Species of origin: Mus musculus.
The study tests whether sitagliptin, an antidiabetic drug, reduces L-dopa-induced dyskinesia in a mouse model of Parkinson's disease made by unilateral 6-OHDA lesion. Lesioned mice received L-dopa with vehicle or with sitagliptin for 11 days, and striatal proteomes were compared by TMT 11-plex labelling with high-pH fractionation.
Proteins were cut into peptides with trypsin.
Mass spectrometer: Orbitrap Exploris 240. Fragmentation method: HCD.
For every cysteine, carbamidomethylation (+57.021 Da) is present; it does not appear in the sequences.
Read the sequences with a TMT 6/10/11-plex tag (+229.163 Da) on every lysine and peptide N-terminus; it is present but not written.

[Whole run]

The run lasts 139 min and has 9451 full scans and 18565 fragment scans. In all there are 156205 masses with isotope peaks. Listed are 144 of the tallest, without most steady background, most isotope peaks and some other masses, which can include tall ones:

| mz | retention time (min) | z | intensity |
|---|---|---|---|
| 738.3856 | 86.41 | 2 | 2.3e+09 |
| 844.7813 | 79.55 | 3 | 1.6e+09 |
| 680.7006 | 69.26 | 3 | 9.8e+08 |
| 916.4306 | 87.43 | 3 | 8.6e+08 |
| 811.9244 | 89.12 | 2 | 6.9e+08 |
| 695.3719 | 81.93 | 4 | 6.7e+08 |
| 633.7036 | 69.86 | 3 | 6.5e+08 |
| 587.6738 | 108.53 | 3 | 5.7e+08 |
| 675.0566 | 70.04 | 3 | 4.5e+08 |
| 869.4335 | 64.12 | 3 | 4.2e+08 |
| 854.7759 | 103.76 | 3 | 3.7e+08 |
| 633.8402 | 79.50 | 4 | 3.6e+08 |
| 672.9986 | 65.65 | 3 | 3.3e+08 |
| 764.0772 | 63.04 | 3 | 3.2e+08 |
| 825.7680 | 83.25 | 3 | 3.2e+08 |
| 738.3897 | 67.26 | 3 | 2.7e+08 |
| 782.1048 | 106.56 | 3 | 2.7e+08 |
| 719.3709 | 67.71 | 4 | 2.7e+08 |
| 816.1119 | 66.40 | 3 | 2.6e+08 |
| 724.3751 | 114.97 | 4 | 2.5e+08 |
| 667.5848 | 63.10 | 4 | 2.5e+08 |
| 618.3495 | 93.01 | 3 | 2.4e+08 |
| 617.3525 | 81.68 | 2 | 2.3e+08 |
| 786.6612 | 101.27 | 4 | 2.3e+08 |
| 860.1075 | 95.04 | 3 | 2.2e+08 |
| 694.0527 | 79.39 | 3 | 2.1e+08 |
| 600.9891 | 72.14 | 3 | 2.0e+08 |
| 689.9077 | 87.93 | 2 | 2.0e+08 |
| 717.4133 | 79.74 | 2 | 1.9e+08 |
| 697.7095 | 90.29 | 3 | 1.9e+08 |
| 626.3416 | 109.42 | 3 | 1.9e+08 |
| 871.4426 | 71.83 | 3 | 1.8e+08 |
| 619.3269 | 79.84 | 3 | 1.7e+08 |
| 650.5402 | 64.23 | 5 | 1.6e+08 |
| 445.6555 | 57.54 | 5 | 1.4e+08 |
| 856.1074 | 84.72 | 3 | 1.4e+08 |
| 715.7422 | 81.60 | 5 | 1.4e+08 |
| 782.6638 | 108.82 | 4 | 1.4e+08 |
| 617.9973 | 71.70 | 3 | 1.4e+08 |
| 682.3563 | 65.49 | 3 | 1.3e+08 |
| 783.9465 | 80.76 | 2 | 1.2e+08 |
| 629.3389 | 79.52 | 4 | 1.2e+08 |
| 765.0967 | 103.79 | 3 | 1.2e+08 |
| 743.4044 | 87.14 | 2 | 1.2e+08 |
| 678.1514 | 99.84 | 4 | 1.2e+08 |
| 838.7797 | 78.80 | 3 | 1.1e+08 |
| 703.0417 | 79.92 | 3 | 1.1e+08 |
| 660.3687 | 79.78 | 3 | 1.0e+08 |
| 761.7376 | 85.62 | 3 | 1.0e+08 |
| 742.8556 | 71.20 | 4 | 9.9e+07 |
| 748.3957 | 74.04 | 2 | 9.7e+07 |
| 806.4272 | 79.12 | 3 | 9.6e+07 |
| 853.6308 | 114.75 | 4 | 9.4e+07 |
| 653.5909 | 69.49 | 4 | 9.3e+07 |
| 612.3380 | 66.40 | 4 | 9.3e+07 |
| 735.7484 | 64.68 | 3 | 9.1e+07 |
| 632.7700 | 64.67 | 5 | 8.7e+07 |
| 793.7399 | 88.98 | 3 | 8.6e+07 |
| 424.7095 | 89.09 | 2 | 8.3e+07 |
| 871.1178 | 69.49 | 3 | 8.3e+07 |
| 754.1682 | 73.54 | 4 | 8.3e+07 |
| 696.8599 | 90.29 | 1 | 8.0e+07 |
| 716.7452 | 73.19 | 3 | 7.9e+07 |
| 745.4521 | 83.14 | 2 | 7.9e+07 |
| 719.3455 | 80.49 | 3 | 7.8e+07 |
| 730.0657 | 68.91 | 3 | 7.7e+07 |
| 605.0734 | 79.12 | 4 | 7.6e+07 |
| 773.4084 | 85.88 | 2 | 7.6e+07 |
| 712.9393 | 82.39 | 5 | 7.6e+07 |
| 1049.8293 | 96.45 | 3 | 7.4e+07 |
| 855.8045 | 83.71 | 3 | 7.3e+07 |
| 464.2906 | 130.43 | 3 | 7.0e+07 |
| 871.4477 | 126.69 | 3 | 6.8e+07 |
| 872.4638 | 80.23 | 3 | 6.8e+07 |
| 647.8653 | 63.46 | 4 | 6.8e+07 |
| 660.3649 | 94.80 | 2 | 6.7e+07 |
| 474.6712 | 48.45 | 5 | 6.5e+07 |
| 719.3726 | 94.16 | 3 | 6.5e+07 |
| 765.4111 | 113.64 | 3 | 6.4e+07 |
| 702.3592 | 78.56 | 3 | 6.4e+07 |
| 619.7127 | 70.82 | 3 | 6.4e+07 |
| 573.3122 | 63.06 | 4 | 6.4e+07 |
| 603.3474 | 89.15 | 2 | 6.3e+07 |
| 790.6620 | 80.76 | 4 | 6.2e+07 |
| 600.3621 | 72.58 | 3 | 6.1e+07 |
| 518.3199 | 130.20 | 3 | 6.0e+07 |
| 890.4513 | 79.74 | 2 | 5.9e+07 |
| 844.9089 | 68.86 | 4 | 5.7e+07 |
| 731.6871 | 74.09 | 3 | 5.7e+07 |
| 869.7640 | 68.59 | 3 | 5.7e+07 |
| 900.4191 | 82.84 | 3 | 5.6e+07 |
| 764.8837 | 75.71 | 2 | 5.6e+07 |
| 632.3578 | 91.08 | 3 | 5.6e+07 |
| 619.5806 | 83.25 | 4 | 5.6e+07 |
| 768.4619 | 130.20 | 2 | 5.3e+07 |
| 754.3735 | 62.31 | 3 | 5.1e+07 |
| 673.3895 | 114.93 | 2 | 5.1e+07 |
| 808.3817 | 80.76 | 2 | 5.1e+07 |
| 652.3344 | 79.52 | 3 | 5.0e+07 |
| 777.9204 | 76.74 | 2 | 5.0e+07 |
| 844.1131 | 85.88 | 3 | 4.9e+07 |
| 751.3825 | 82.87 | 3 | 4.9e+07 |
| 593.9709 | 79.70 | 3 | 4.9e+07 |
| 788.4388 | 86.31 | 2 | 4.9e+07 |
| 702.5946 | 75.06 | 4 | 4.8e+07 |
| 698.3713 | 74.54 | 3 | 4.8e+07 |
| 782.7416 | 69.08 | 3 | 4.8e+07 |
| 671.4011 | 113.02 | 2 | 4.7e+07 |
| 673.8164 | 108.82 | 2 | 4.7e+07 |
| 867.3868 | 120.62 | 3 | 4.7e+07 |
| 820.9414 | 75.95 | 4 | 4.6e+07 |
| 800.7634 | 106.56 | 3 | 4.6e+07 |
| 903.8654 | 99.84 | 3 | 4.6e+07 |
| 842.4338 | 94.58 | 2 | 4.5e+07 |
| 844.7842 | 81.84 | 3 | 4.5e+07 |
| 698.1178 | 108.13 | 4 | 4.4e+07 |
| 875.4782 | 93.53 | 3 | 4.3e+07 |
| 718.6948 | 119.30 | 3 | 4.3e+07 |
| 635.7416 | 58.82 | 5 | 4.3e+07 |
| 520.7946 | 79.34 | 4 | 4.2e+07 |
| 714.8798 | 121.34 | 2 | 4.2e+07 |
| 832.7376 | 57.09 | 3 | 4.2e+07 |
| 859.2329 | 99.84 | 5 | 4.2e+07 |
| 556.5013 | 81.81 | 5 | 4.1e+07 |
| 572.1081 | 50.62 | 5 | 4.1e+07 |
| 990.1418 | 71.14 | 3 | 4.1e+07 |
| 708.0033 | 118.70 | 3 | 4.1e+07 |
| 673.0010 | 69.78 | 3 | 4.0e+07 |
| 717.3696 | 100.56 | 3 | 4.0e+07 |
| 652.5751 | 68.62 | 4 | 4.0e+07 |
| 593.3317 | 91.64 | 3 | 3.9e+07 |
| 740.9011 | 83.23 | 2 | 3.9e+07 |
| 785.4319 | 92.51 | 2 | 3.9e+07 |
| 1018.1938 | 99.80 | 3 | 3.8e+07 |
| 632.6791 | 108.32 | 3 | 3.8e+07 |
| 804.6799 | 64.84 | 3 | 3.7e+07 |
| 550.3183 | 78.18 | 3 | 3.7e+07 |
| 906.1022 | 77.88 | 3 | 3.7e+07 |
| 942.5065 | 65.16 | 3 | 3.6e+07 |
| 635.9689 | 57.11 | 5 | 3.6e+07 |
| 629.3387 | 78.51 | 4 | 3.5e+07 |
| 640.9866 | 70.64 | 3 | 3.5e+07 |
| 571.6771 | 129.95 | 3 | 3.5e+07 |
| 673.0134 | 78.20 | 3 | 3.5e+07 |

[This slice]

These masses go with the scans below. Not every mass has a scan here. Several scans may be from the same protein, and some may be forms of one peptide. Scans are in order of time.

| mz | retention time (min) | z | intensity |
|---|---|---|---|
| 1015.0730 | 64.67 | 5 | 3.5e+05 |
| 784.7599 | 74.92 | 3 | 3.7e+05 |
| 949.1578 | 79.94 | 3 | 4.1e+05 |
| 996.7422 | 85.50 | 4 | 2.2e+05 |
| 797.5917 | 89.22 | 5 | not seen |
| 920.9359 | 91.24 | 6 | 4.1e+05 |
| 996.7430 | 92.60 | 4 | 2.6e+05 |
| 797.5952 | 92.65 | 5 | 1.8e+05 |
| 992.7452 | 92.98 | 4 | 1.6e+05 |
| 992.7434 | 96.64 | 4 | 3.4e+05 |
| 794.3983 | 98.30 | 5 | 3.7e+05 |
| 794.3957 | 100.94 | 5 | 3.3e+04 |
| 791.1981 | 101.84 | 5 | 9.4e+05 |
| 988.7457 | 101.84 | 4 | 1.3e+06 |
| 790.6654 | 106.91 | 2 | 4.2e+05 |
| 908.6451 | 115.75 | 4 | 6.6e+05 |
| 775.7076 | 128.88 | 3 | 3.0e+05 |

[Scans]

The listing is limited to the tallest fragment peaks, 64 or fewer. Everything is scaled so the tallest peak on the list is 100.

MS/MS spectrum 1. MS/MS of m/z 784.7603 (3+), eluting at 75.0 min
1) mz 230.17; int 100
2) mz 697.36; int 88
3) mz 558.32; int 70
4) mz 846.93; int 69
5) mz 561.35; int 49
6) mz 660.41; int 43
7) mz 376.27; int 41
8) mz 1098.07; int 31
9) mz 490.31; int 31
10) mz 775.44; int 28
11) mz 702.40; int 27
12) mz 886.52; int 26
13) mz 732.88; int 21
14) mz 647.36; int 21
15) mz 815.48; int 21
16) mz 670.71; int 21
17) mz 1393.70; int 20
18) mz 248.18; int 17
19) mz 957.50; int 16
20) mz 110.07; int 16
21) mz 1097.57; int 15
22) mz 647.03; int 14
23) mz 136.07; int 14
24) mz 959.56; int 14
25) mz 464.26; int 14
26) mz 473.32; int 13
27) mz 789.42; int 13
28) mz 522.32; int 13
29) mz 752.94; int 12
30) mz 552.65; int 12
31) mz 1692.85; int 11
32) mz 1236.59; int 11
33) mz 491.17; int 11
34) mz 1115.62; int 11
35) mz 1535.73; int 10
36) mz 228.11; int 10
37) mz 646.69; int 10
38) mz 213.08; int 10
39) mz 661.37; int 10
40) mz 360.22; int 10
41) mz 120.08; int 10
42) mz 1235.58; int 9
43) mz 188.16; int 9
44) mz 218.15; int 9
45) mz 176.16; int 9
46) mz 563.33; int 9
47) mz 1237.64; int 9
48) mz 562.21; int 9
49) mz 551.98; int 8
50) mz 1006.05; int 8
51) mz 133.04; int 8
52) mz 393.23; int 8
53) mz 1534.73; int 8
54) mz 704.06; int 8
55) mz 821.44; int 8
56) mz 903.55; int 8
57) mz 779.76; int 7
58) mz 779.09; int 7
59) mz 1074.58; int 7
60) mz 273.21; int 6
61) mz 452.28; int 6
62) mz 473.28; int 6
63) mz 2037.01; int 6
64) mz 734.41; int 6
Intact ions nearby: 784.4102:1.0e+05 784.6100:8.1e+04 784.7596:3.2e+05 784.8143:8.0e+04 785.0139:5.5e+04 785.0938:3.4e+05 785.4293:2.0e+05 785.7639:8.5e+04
Top candidate: AYVRLAPDYDALDVANK (almost certain)
Protein: Large ribosomal subunit protein uL23 (Rpl23a, P62751)
Peak labels:
immonium Y: 136.07
internal-PD: 213.08
cleaved tag: 230.17
a1: 273.21
b4++: 360.22
y1: 376.27
b6++: 452.28
b2: 464.26
y2-NH3: 473.28
y2: 490.31
internal-PDYD: 491.17
b8++: 558.32
y3: 561.35
internal-PDYDA: 562.21
b3: 563.33
y4: 660.41
b10++: 697.36
b4-NH3: 702.40
b11++: 732.88
y5: 775.44
p-NH3+++: 779.09
b12++: 789.42
b5-NH3: 815.48
b13++: 846.93
b6-NH3: 886.52
b6: 903.55
y7: 959.56
y8: 1074.58
b8: 1115.62
y9: 1237.64
b10: 1393.70
b13: 1692.85

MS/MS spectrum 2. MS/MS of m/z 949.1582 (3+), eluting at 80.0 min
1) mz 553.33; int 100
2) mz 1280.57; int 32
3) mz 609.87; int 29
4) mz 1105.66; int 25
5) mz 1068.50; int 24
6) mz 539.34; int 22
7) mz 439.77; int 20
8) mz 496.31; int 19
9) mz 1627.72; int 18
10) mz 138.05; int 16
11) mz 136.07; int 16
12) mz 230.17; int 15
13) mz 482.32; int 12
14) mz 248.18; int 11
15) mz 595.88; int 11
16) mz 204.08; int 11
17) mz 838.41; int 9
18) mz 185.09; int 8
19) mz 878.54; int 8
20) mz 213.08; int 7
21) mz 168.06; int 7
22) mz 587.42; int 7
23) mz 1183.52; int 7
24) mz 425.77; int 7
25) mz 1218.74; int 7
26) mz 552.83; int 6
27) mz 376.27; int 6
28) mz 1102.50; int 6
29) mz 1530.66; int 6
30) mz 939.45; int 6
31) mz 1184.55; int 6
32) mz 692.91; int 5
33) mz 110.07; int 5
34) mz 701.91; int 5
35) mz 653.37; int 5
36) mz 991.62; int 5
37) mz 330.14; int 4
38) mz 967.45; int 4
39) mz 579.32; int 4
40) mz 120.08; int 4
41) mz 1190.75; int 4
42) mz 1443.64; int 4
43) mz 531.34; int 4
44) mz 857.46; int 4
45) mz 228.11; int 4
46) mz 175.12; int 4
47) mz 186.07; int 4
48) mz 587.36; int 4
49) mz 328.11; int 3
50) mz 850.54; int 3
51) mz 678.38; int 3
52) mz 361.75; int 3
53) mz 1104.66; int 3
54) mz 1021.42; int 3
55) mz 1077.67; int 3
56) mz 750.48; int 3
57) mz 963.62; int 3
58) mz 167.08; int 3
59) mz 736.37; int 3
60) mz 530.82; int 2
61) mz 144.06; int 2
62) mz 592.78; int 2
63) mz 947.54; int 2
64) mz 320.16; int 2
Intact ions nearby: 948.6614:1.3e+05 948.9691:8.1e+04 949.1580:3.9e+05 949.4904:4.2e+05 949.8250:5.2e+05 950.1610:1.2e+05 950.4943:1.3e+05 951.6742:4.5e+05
Top candidate: KYQLNLPSYPDTECVYRLQ (almost certain)
Protein: NAD(P)H-hydrate epimerase (Naxe, Q8K4Z3)
Peak labels:
immonium Y: 136.07
internal-PS-H2O: 167.08
internal-PS: 185.09
internal-PD: 213.08
cleaved tag: 230.17
b3++: 439.77
b4++: 496.31
b5++: 553.33
y4: 579.32
b1: 587.42
b6++: 609.87
y5: 678.38
b8-H2O++: 692.91
b8++: 701.91
b2: 750.48
y6: 838.41
a3: 850.54
b3: 878.54
a4: 963.62
y7: 967.45
b4: 991.62
y8: 1068.50
a5: 1077.67
b5: 1105.66
y9: 1183.52
a6: 1190.75
b6: 1218.74
y10: 1280.57
y11: 1443.64
y12: 1530.66
y13: 1627.72

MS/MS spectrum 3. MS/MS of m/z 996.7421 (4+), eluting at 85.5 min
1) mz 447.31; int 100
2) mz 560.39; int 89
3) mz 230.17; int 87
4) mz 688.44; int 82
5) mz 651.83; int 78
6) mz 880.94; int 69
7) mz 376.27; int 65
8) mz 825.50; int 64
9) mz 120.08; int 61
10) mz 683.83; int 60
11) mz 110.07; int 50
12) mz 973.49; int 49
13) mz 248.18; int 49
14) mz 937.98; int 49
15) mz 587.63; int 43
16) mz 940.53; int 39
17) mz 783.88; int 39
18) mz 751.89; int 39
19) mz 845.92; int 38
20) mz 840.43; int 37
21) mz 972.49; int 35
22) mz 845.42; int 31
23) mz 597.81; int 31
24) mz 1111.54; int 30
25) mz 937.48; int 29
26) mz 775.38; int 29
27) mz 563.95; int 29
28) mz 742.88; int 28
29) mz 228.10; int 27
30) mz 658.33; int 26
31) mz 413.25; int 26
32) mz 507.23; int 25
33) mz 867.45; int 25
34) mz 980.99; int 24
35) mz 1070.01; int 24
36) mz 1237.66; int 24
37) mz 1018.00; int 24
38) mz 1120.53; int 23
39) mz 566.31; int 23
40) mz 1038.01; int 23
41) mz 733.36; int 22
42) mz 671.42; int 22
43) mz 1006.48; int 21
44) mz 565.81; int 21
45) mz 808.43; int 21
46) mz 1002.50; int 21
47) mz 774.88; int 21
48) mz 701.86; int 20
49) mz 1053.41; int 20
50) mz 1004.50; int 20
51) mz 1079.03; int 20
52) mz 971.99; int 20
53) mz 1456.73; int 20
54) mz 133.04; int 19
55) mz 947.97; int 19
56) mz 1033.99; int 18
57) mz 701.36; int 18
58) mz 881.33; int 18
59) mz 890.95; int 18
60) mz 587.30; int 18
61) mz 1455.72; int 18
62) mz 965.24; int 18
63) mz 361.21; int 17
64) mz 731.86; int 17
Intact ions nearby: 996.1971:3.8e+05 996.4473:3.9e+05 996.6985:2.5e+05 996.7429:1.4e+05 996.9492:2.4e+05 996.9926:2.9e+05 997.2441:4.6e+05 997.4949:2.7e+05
Top candidate: MM(+15.99)VDKDGDVTITNDGATILSMM(+15.99)DVDHQIAK (about even) / MM(+15.99)VDKDGDVTITNDGATILSM(+15.99)MDVDHQIAK (less likely) / M(+15.99)MVDKDGDVTITNDGATILSMM(+15.99)DVDHQIAK (less likely) / M(+15.99)MVDKDGDVTITNDGATILSM(+15.99)MDVDHQIAK (less likely)
Protein: T-complex protein 1 subunit epsilon (Cct5, P80316)
Peak labels (first sequence):
immonium H: 110.07
cleaved tag: 230.17
b1: 361.21
y1: 376.27
y5++: 413.25
y2: 447.31
y3: 560.39
b6++: 597.81
b4-CH4SO: 658.33
y4-NH3: 671.42
b8++: 683.83
y4: 688.44
b9++: 733.36
b10-H2O++: 774.88
b10-H2O++ isotope: 775.38
b10++: 783.88
y5: 825.50
b11++: 840.43
b12++: 890.95
y6: 940.53
b13++: 947.97
b15++: 1033.99
y9-CH4SO: 1237.66
y11-CH4SO: 1455.72
y11-CH4SO isotope: 1456.73

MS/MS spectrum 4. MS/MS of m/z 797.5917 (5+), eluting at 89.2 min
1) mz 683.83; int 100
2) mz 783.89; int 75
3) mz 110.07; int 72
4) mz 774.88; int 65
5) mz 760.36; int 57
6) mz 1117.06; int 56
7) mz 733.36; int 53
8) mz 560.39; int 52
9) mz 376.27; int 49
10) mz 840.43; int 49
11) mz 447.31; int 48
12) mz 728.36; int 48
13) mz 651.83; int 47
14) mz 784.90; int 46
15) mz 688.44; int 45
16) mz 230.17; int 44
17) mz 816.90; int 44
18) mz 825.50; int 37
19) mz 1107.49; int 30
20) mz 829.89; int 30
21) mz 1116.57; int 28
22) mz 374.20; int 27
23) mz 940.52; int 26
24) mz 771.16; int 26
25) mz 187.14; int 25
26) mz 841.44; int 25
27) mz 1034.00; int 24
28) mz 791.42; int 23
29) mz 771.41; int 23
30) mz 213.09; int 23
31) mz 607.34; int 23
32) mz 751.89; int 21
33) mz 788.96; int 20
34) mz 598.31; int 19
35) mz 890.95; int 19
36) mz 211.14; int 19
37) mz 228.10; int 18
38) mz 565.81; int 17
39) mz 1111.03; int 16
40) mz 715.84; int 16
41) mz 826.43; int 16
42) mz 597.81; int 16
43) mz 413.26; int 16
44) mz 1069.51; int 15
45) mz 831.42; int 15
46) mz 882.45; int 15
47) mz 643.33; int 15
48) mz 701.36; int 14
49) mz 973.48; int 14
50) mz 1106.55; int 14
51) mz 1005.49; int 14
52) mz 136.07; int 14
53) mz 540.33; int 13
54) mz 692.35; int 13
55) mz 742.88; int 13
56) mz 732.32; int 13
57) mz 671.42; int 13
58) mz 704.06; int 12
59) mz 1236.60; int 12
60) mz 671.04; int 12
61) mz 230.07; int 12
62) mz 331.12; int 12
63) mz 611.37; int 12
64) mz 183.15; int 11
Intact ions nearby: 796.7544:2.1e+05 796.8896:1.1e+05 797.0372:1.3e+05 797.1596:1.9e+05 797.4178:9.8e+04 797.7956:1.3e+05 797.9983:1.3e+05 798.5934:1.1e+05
Top candidate: M(+15.99)MVDKDGDVTITNDGATILSM(+15.99)MDVDHQIAK (about even) / MM(+15.99)VDKDGDVTITNDGATILSM(+15.99)MDVDHQIAK (less likely) / M(+15.99)MVDKDGDVTITNDGATILSMM(+15.99)DVDHQIAK (less likely)
Protein: T-complex protein 1 subunit epsilon (Cct5, P80316)
Peak labels (first sequence):
immonium H: 110.07
internal-ND: 230.07
cleaved tag: 230.17
internal-TND: 331.12
y1: 376.27
y5++: 413.26
y2: 447.31
y3: 560.39
b6++: 597.81
b6++ isotope: 598.31
y9++: 643.33
y4-NH3: 671.42
b8++: 683.83
y4: 688.44
y11-CH4SO++: 728.36
b9++: 733.36
y11++: 760.36
b10-H2O++: 774.88
b10++: 783.89
y12-CH4SO++: 784.90
y12++: 816.90
y5: 825.50
b11-H2O++: 831.42
b11++: 840.43
b12++: 890.95
y6: 940.52
b14++: 1005.49
b15++: 1034.00
b16++: 1069.51
b17-H2O++: 1111.03

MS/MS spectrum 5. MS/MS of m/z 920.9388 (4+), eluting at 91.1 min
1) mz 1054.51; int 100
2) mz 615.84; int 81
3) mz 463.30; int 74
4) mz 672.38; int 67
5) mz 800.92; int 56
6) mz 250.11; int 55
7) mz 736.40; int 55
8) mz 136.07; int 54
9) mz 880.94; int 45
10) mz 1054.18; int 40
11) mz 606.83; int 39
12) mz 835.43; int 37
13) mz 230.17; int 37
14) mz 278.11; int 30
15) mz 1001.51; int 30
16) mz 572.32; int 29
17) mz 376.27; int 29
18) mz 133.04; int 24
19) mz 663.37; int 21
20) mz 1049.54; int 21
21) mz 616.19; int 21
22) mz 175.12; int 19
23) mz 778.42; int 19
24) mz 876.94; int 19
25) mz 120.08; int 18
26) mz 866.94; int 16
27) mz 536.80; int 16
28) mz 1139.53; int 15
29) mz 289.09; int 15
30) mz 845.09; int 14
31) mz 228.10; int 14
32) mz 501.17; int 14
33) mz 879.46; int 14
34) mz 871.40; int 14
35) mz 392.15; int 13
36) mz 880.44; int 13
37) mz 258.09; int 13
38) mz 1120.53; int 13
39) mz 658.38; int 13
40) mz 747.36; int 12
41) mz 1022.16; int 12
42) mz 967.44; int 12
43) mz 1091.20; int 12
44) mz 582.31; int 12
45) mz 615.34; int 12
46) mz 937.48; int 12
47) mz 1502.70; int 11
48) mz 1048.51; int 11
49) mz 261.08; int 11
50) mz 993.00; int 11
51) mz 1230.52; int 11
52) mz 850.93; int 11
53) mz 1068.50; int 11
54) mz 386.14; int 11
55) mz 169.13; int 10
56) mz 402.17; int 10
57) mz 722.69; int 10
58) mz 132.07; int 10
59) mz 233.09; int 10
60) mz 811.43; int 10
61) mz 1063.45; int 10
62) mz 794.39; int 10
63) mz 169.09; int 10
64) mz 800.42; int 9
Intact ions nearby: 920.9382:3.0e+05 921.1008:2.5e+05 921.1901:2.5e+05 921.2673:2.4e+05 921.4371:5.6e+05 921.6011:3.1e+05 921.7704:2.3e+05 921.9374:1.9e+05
Top candidate: SGVLAGHDNRVSCLGVTDDGMAVATGSWDSFLR selected as M+1 (about even)
Protein: Guanine nucleotide-binding protein subunit beta-4 (Gnb4, P29387), if the peptide is right
Peak labels:
immonium F: 120.08
immonium C(cam): 133.04
y1: 175.12
cleaved tag: 230.17
b20+++: 747.36
b15++: 876.94
y8: 967.44
y9: 1068.50
b20++: 1120.53
y10: 1139.53

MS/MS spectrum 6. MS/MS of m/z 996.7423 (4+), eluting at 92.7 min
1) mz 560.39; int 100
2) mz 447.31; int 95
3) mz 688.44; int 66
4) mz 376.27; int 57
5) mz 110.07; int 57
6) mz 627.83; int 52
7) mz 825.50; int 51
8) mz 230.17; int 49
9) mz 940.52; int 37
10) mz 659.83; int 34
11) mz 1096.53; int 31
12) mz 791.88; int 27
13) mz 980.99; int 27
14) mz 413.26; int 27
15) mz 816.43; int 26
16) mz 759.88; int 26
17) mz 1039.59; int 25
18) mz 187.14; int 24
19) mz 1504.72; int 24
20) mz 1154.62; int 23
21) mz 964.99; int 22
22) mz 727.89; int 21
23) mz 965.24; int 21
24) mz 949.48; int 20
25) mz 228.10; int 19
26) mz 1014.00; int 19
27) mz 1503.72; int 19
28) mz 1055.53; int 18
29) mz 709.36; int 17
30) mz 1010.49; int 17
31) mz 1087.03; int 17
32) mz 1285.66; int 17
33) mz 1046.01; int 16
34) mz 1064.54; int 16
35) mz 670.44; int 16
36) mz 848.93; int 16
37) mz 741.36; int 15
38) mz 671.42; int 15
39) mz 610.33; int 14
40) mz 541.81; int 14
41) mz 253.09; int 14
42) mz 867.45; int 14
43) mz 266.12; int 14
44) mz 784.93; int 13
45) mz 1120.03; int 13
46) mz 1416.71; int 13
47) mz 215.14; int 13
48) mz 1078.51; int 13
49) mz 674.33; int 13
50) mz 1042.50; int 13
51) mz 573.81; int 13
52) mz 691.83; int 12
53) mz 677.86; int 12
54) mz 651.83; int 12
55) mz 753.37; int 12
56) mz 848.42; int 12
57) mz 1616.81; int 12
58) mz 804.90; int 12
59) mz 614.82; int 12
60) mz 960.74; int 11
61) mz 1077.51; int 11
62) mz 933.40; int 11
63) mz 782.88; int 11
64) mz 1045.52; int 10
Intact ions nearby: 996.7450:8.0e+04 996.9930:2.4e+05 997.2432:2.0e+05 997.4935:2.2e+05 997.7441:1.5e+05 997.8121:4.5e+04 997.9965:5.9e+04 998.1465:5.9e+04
Top candidate: M(+15.99)M(+15.99)VDKDGDVTITNDGATILSMMDVDHQIAK (almost certain)
Protein: T-complex protein 1 subunit epsilon (Cct5, P80316)
Peak labels:
immonium H: 110.07
internal-TI-CO: 187.14
internal-TI: 215.14
cleaved tag: 230.17
internal-DH: 253.09
internal-HQ: 266.12
y1: 376.27
y5++: 413.26
y2: 447.31
y3: 560.39
y4-H2O: 670.44
y4-NH3: 671.42
b4-CH4SO: 674.33
y4: 688.44
b8++: 691.83
b9++: 741.36
b10-H2O++: 782.88
b10++: 791.88
y5: 825.50
b11++: 848.42
b11++ isotope: 848.93
y6: 940.52
y7: 1039.59
b16++: 1077.51
y8: 1154.62
y9: 1285.66
y11: 1503.72
y11 isotope: 1504.72
y12: 1616.81

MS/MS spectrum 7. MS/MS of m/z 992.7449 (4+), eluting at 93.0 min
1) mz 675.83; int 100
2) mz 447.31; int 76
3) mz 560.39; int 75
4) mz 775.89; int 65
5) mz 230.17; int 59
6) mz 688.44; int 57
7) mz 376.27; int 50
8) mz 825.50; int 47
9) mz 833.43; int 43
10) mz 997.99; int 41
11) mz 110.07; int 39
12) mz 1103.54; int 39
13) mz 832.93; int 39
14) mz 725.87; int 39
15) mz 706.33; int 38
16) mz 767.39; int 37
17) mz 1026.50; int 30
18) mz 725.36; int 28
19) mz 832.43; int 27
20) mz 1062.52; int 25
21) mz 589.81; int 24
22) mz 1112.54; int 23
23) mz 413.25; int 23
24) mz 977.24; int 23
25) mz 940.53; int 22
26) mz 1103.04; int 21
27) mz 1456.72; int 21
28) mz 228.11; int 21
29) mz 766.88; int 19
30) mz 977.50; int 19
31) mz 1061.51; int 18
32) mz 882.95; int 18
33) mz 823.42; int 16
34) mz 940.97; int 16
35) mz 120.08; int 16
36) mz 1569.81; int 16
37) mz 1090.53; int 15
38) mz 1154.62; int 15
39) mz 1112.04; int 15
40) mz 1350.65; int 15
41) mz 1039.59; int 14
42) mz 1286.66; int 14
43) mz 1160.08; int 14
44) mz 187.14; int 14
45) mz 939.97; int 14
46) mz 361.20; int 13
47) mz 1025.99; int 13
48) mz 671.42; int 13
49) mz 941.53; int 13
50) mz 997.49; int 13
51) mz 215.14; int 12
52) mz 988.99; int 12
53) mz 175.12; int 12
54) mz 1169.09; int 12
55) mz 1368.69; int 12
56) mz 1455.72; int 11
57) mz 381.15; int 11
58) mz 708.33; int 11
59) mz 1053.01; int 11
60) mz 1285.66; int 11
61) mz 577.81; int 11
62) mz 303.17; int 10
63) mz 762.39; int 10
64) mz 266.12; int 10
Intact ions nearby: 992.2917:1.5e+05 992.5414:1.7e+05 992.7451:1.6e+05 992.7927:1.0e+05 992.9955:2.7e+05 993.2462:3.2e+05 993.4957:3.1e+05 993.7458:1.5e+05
Against scan 6, the neutral mass is about 15.99 Da lighter. Recurring here: that scan's y3, y4, y5, y5++, y6, y7, y8 and y9.
Top candidate: MMVDKDGDVTITNDGATILSM(+15.99)MDVDHQIAK (highly likely) / MMVDKDGDVTITNDGATILSMM(+15.99)DVDHQIAK (less likely)
Protein: T-complex protein 1 subunit epsilon (Cct5, P80316)
Peak labels (first sequence):
immonium H: 110.07
internal-TI-CO: 187.14
internal-TI: 215.14
cleaved tag: 230.17
internal-HQ: 266.12
b1: 361.20
y1: 376.27
internal-DHQ: 381.15
y5++: 413.25
y2: 447.31
y3: 560.39
y8++: 577.81
b6++: 589.81
y4-NH3: 671.42
b8++: 675.83
y4: 688.44
b4: 706.33
y10-NH3++: 708.33
b9++: 725.36
b9++ isotope: 725.87
b10-H2O++: 766.88
b10++: 775.89
b11-H2O++: 823.42
y5: 825.50
b11++: 832.43
b11++ isotope: 832.93
b11++ 2nd isotope: 833.43
b12++: 882.95
b13++: 939.97
y6: 940.53
b14++: 997.49
b15++: 1025.99
b15++ isotope: 1026.50
y7: 1039.59
b16-NH3++: 1053.01
b16++: 1061.51
b17-H2O++: 1103.04
b17-H2O++ isotope: 1103.54
b17++: 1112.04
b17++ isotope: 1112.54
y8: 1154.62
b18-NH3++: 1160.08
y9: 1285.66
y9 isotope: 1286.66
b8: 1350.65
y10-CH4SO: 1368.69
y11-CH4SO: 1455.72

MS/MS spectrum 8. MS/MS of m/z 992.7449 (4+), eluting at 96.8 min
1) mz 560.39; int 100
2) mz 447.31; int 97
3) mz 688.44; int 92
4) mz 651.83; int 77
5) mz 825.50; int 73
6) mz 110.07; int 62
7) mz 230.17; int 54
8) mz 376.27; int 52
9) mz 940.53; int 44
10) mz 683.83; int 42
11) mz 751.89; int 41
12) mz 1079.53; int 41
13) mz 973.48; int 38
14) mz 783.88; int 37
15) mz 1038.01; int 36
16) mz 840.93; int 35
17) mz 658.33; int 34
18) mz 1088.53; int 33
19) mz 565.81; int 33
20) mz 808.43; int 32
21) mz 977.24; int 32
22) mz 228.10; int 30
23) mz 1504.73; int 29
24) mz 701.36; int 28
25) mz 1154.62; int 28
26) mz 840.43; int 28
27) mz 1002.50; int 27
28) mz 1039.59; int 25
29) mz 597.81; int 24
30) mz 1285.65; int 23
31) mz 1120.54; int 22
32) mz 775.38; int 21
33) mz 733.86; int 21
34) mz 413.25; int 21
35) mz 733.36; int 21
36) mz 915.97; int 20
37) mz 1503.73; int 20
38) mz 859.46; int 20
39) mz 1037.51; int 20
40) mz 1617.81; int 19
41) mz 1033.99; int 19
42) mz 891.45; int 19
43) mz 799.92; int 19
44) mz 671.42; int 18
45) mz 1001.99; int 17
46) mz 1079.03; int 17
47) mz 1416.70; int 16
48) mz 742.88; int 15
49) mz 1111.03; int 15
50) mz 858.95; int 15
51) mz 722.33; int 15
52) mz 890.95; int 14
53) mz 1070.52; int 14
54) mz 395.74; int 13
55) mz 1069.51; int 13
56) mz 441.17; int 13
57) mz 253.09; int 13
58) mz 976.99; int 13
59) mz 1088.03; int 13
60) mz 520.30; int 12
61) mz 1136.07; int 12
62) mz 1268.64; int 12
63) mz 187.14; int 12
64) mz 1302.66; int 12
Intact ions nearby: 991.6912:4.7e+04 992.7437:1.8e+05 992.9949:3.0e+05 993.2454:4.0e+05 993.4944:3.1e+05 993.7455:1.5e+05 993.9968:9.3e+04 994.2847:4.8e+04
Same precursor as scan 7, but 4 min later. A modification may sit on another residue here, which would move the fragments between the two sites. The peaks in common include that scan's y3, y4, y5, y5++, y6, y7, y8 and y9.
Top candidate: M(+15.99)MVDKDGDVTITNDGATILSMMDVDHQIAK (more likely than not) / MM(+15.99)VDKDGDVTITNDGATILSMMDVDHQIAK (less likely)
Protein: T-complex protein 1 subunit epsilon (Cct5, P80316)
Peak labels (first sequence):
immonium H: 110.07
cleaved tag: 230.17
internal-DH: 253.09
y1: 376.27
y5++: 413.25
y2: 447.31
y7++: 520.30
y3: 560.39
b6++: 597.81
b4-CH4SO: 658.33
y4-NH3: 671.42
b8++: 683.83
y4: 688.44
b4: 722.33
b9++: 733.36
b9++ isotope: 733.86
b10++: 783.88
y5: 825.50
b11++: 840.43
b11++ isotope: 840.93
b12++: 890.95
b12++ isotope: 891.45
y14++: 915.97
y6: 940.53
b15++: 1033.99
y17++: 1037.51
y17++ isotope: 1038.01
y7: 1039.59
b16++: 1069.51
b17-H2O++: 1111.03
y8: 1154.62
y9-NH3: 1268.64
y9: 1285.65
b8-CH4SO: 1302.66
y10: 1416.70
y11: 1503.73
y11 isotope: 1504.73

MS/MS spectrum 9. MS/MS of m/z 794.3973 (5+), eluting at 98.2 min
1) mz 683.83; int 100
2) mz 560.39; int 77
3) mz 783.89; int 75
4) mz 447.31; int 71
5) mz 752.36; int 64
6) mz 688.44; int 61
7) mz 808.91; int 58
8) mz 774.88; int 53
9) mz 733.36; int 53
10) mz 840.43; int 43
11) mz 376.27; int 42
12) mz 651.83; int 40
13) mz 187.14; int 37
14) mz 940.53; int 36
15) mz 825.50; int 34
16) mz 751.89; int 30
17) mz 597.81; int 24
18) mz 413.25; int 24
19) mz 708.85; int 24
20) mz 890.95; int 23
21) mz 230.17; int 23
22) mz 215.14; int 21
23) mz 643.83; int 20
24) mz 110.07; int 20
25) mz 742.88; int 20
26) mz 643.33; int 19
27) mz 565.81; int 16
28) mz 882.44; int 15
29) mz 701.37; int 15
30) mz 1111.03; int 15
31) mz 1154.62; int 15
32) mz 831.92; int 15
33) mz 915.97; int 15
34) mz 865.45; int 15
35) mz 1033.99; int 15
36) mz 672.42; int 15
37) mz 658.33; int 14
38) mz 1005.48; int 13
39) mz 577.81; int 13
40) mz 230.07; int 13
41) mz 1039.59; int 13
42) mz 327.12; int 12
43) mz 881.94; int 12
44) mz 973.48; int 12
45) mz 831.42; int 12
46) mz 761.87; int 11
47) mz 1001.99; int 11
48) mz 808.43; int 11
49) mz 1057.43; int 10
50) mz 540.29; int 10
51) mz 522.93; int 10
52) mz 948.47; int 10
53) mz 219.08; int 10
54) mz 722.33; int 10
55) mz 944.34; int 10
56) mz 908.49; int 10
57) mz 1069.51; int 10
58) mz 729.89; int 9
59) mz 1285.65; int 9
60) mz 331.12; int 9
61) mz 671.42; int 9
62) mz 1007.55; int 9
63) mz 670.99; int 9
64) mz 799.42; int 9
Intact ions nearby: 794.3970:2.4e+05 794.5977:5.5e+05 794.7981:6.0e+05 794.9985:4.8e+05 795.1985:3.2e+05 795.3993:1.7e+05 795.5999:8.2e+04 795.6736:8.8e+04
The same neutral mass as scan 7, in a different charge state, but 5 min later. A modification may sit on another residue here, which would move the fragments between the two sites. The peaks in common include that scan's y4, y5, y5++, y6, y7, y8, y8++ and y9.
Top candidate: M(+15.99)MVDKDGDVTITNDGATILSMMDVDHQIAK (more likely than not) / MM(+15.99)VDKDGDVTITNDGATILSMMDVDHQIAK (less likely)
Protein: T-complex protein 1 subunit epsilon (Cct5, P80316)
Peak labels (first sequence):
immonium H: 110.07
internal-TI-CO: 187.14
internal-TI: 215.14
internal-SM: 219.08
internal-ND: 230.07
cleaved tag: 230.17
internal-TND: 331.12
y1: 376.27
y5++: 413.25
y2: 447.31
b5++: 540.29
y3: 560.39
y8++: 577.81
b6++: 597.81
y9++: 643.33
y9++ isotope: 643.83
b4-CH4SO: 658.33
y4-NH3: 671.42
b8++: 683.83
y4: 688.44
y10++: 708.85
b4: 722.33
b9++: 733.36
y11++: 752.36
b10-H2O++: 774.88
b10++: 783.89
y12++: 808.91
y5: 825.50
b11-H2O++: 831.42
b11-H2O++ isotope: 831.92
b11++: 840.43
y13++: 865.45
b12-H2O++: 881.94
b12-NH3++: 882.44
b12++: 890.95
y14++: 915.97
y6: 940.53
b14++: 1005.48
b15++: 1033.99
y7: 1039.59
b16++: 1069.51
b17-H2O++: 1111.03
y8: 1154.62
y9: 1285.65

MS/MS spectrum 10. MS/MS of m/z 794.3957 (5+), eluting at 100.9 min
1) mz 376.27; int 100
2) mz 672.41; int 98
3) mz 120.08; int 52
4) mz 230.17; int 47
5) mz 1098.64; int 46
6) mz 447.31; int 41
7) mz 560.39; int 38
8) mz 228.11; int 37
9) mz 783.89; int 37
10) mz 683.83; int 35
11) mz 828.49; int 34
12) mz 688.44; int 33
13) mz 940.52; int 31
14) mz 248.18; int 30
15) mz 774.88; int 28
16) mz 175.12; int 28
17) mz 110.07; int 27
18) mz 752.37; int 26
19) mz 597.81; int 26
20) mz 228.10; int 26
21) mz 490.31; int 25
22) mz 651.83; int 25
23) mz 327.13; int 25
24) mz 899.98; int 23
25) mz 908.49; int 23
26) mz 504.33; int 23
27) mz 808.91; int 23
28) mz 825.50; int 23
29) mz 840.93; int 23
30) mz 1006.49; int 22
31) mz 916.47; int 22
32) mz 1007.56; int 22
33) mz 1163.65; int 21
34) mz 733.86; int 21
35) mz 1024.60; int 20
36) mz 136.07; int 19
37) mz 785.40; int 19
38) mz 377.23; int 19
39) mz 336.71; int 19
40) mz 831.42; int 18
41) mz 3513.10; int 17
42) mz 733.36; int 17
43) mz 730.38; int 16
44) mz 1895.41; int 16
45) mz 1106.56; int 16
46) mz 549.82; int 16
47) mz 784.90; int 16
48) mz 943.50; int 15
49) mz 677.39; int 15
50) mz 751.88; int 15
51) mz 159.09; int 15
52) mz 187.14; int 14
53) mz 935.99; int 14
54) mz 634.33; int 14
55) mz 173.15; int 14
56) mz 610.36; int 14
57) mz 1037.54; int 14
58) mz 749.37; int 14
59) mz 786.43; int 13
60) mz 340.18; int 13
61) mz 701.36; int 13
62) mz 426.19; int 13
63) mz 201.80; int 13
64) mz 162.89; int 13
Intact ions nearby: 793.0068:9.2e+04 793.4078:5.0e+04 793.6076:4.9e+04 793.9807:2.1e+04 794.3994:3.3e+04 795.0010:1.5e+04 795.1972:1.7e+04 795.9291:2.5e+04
The same neutral mass as scan 7, in a different charge state, but 8 min later. A modification may sit on another residue here, which would move the fragments between the two sites. The peaks in common include scan 7's y1, y2, y3, y4, y5 and y6.
Top candidate: M(+15.99)MVDKDGDVTITNDGATILSMMDVDHQIAK (about even) / MM(+15.99)VDKDGDVTITNDGATILSMMDVDHQIAK (less likely)
Protein: T-complex protein 1 subunit epsilon (Cct5, P80316)
Peak labels (first sequence):
immonium H: 110.07
cleaved tag: 230.17
y1: 376.27
y2: 447.31
y3: 560.39
b6++: 597.81
y9-H2O++: 634.33
b8++: 683.83
y4: 688.44
b9++: 733.36
b9++ isotope: 733.86
y11++: 752.37
b10-H2O++: 774.88
b10++: 783.89
y12++: 808.91
y5: 825.50
b11-H2O++: 831.42
y6: 940.52

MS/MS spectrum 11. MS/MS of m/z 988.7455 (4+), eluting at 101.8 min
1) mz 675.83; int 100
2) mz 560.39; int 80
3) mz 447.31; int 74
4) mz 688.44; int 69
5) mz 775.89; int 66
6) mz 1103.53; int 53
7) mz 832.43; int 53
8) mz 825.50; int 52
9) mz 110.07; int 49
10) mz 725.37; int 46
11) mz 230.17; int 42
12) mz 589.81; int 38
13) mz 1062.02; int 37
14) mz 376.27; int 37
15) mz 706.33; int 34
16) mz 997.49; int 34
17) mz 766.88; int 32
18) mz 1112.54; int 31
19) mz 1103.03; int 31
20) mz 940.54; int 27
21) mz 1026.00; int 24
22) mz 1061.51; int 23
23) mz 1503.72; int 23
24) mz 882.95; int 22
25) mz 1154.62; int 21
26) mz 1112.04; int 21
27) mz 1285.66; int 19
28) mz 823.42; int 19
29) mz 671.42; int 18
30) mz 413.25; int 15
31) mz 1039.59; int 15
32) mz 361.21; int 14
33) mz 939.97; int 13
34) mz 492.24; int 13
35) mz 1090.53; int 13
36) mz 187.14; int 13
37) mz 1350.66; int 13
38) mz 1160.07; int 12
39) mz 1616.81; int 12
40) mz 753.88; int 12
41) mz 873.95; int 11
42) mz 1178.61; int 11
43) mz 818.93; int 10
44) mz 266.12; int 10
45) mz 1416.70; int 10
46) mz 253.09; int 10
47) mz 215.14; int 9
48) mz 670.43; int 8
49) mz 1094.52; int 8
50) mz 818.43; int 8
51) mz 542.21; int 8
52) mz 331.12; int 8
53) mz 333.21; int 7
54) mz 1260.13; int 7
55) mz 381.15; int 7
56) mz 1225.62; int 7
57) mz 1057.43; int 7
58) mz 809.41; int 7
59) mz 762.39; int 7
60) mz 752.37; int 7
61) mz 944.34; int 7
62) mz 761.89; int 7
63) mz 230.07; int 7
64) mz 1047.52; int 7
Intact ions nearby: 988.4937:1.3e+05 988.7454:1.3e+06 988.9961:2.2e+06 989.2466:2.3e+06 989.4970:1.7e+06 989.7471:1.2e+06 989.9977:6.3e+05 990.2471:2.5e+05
Compared with scan 7, the neutral mass is about 16.00 Da lighter. The peaks in common include that scan's y2, y3, y4, y5, y5++, y7, y8 and y9.
Top candidate: MMVDKDGDVTITNDGATILSMMDVDHQIAK (almost certain)
Protein: T-complex protein 1 subunit epsilon (Cct5, P80316)
Peak labels:
immonium H: 110.07
internal-TI-CO: 187.14
internal-TI: 215.14
internal-ND: 230.07
cleaved tag: 230.17
internal-DH: 253.09
internal-HQ: 266.12
internal-TND: 331.12
a1: 333.21
b1: 361.21
y1: 376.27
internal-DHQ: 381.15
y5++: 413.25
y2: 447.31
b2: 492.24
y3: 560.39
b6++: 589.81
y4-H2O: 670.43
y4-NH3: 671.42
b8++: 675.83
y4: 688.44
b4: 706.33
b9++: 725.37
y11++: 752.37
b10-H2O++: 766.88
b10++: 775.89
b11-H2O++: 823.42
y5: 825.50
b11++: 832.43
b12-H2O++: 873.95
b12++: 882.95
b13++: 939.97
b14++: 997.49
b15++: 1026.00
y7: 1039.59
b16++: 1061.51
b16++ isotope: 1062.02
y18++: 1094.52
b17-H2O++: 1103.03
b17-NH3++: 1103.53
b17++: 1112.04
b17++ isotope: 1112.54
y8: 1154.62
b18-NH3++: 1160.07
b6: 1178.61
b20-NH3++: 1260.13
y9: 1285.66
b8: 1350.66
y10: 1416.70
y11: 1503.72
y12: 1616.81

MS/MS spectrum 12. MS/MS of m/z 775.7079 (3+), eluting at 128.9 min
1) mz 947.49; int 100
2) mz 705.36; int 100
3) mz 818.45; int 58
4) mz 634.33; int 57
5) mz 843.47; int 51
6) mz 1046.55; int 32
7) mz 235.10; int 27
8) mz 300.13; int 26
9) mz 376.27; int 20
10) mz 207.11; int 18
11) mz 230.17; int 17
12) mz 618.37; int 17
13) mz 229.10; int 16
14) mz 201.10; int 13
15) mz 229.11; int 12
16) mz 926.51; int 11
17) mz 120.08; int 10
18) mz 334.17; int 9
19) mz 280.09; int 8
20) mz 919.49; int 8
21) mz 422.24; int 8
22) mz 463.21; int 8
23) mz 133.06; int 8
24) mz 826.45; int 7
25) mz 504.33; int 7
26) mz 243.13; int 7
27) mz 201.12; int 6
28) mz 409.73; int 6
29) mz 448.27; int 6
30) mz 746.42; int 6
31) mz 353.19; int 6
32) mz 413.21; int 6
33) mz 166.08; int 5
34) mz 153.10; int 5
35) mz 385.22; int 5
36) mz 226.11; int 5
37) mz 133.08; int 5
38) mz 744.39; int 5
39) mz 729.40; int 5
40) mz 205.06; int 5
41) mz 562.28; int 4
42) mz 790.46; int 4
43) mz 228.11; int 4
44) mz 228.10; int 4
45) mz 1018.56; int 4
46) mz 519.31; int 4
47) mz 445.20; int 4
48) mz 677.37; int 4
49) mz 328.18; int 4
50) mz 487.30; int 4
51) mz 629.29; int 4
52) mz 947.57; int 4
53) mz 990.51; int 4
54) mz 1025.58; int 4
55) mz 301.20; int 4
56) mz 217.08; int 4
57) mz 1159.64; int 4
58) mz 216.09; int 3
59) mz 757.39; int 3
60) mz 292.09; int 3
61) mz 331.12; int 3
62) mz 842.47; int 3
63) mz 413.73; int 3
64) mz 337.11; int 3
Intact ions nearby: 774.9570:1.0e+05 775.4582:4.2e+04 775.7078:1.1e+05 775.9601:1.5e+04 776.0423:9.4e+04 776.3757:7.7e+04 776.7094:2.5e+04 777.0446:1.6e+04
Top candidate: AFADALEVIPMALSENSGM(+15.99)N (almost certain)
Protein: T-complex protein 1 subunit epsilon (Cct5, P80316)
Peak labels:
immonium F: 120.08
y1: 133.06
internal-PM-CO: 201.10
internal-LS: 201.12
internal-GM(+15.99): 205.06
y2-CH4SO: 216.09
internal-SE: 217.08
internal-PM: 229.10
internal-EV: 229.11
cleaved tag: 230.17
internal-LE: 243.13
y2: 280.09
internal-SGM(+15.99): 292.09
internal-PMA: 300.13
b1: 301.20
internal-SEN: 331.12
y3: 337.11
internal-IPMA: 413.21
b2: 448.27
b3: 519.31
internal-PMALSE: 629.29
b4: 634.33
a5: 677.37
b5: 705.36
a6: 790.46
b6: 818.45
a7: 919.49
b7: 947.49
a8: 1018.56
b8: 1046.55
b9: 1159.64

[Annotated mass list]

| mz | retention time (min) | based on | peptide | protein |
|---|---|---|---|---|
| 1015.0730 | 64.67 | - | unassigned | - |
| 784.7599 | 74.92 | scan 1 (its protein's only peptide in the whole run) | AYVRLAPDYDALDVANK | Rpl23a (rests on one peptide) |
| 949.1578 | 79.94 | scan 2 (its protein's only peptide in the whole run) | KYQLNLPSYPDTECVYRLQ | Naxe (rests on one peptide) |
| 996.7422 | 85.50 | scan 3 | MM(+15.99)VDKDGDVTITNDGATILSMM(+15.99)DVDHQIAK (site uncertain) | Cct5 |
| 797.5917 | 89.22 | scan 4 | M(+15.99)MVDKDGDVTITNDGATILSM(+15.99)MDVDHQIAK (site uncertain) | Cct5 |
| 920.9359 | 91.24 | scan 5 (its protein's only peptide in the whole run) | SGVLAGHDNRVSCLGVTDDGMAVATGSWDSFLR selected as M+1 (uncertain) | Gnb4, if the peptide is right (rests on one peptide) |
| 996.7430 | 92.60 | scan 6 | M(+15.99)M(+15.99)VDKDGDVTITNDGATILSMMDVDHQIAK | Cct5 |
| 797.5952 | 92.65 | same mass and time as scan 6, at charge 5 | M(+15.99)M(+15.99)VDKDGDVTITNDGATILSMMDVDHQIAK | Cct5 |
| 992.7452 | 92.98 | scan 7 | MMVDKDGDVTITNDGATILSM(+15.99)MDVDHQIAK (site uncertain) | Cct5 |
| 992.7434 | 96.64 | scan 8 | M(+15.99)MVDKDGDVTITNDGATILSMMDVDHQIAK (site uncertain) | Cct5 |
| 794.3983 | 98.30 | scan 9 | M(+15.99)MVDKDGDVTITNDGATILSMMDVDHQIAK (site uncertain) | Cct5 |
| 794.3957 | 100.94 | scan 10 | M(+15.99)MVDKDGDVTITNDGATILSMMDVDHQIAK (site uncertain) | Cct5 |
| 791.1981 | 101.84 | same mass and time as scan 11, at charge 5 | MMVDKDGDVTITNDGATILSMMDVDHQIAK | Cct5 |
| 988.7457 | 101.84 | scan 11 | MMVDKDGDVTITNDGATILSMMDVDHQIAK | Cct5 |
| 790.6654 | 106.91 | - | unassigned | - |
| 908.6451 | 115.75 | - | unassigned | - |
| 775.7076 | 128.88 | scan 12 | AFADALEVIPMALSENSGM(+15.99)N | Cct5 |

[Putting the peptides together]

- Scans 3, 4, 6, 7, 8, 9, 10, 11 and 12: 2 peptides of T-complex protein 1 subunit epsilon (Cct5, P80316). These scans cover residues 60-89 and 450-469 of its 541 residues.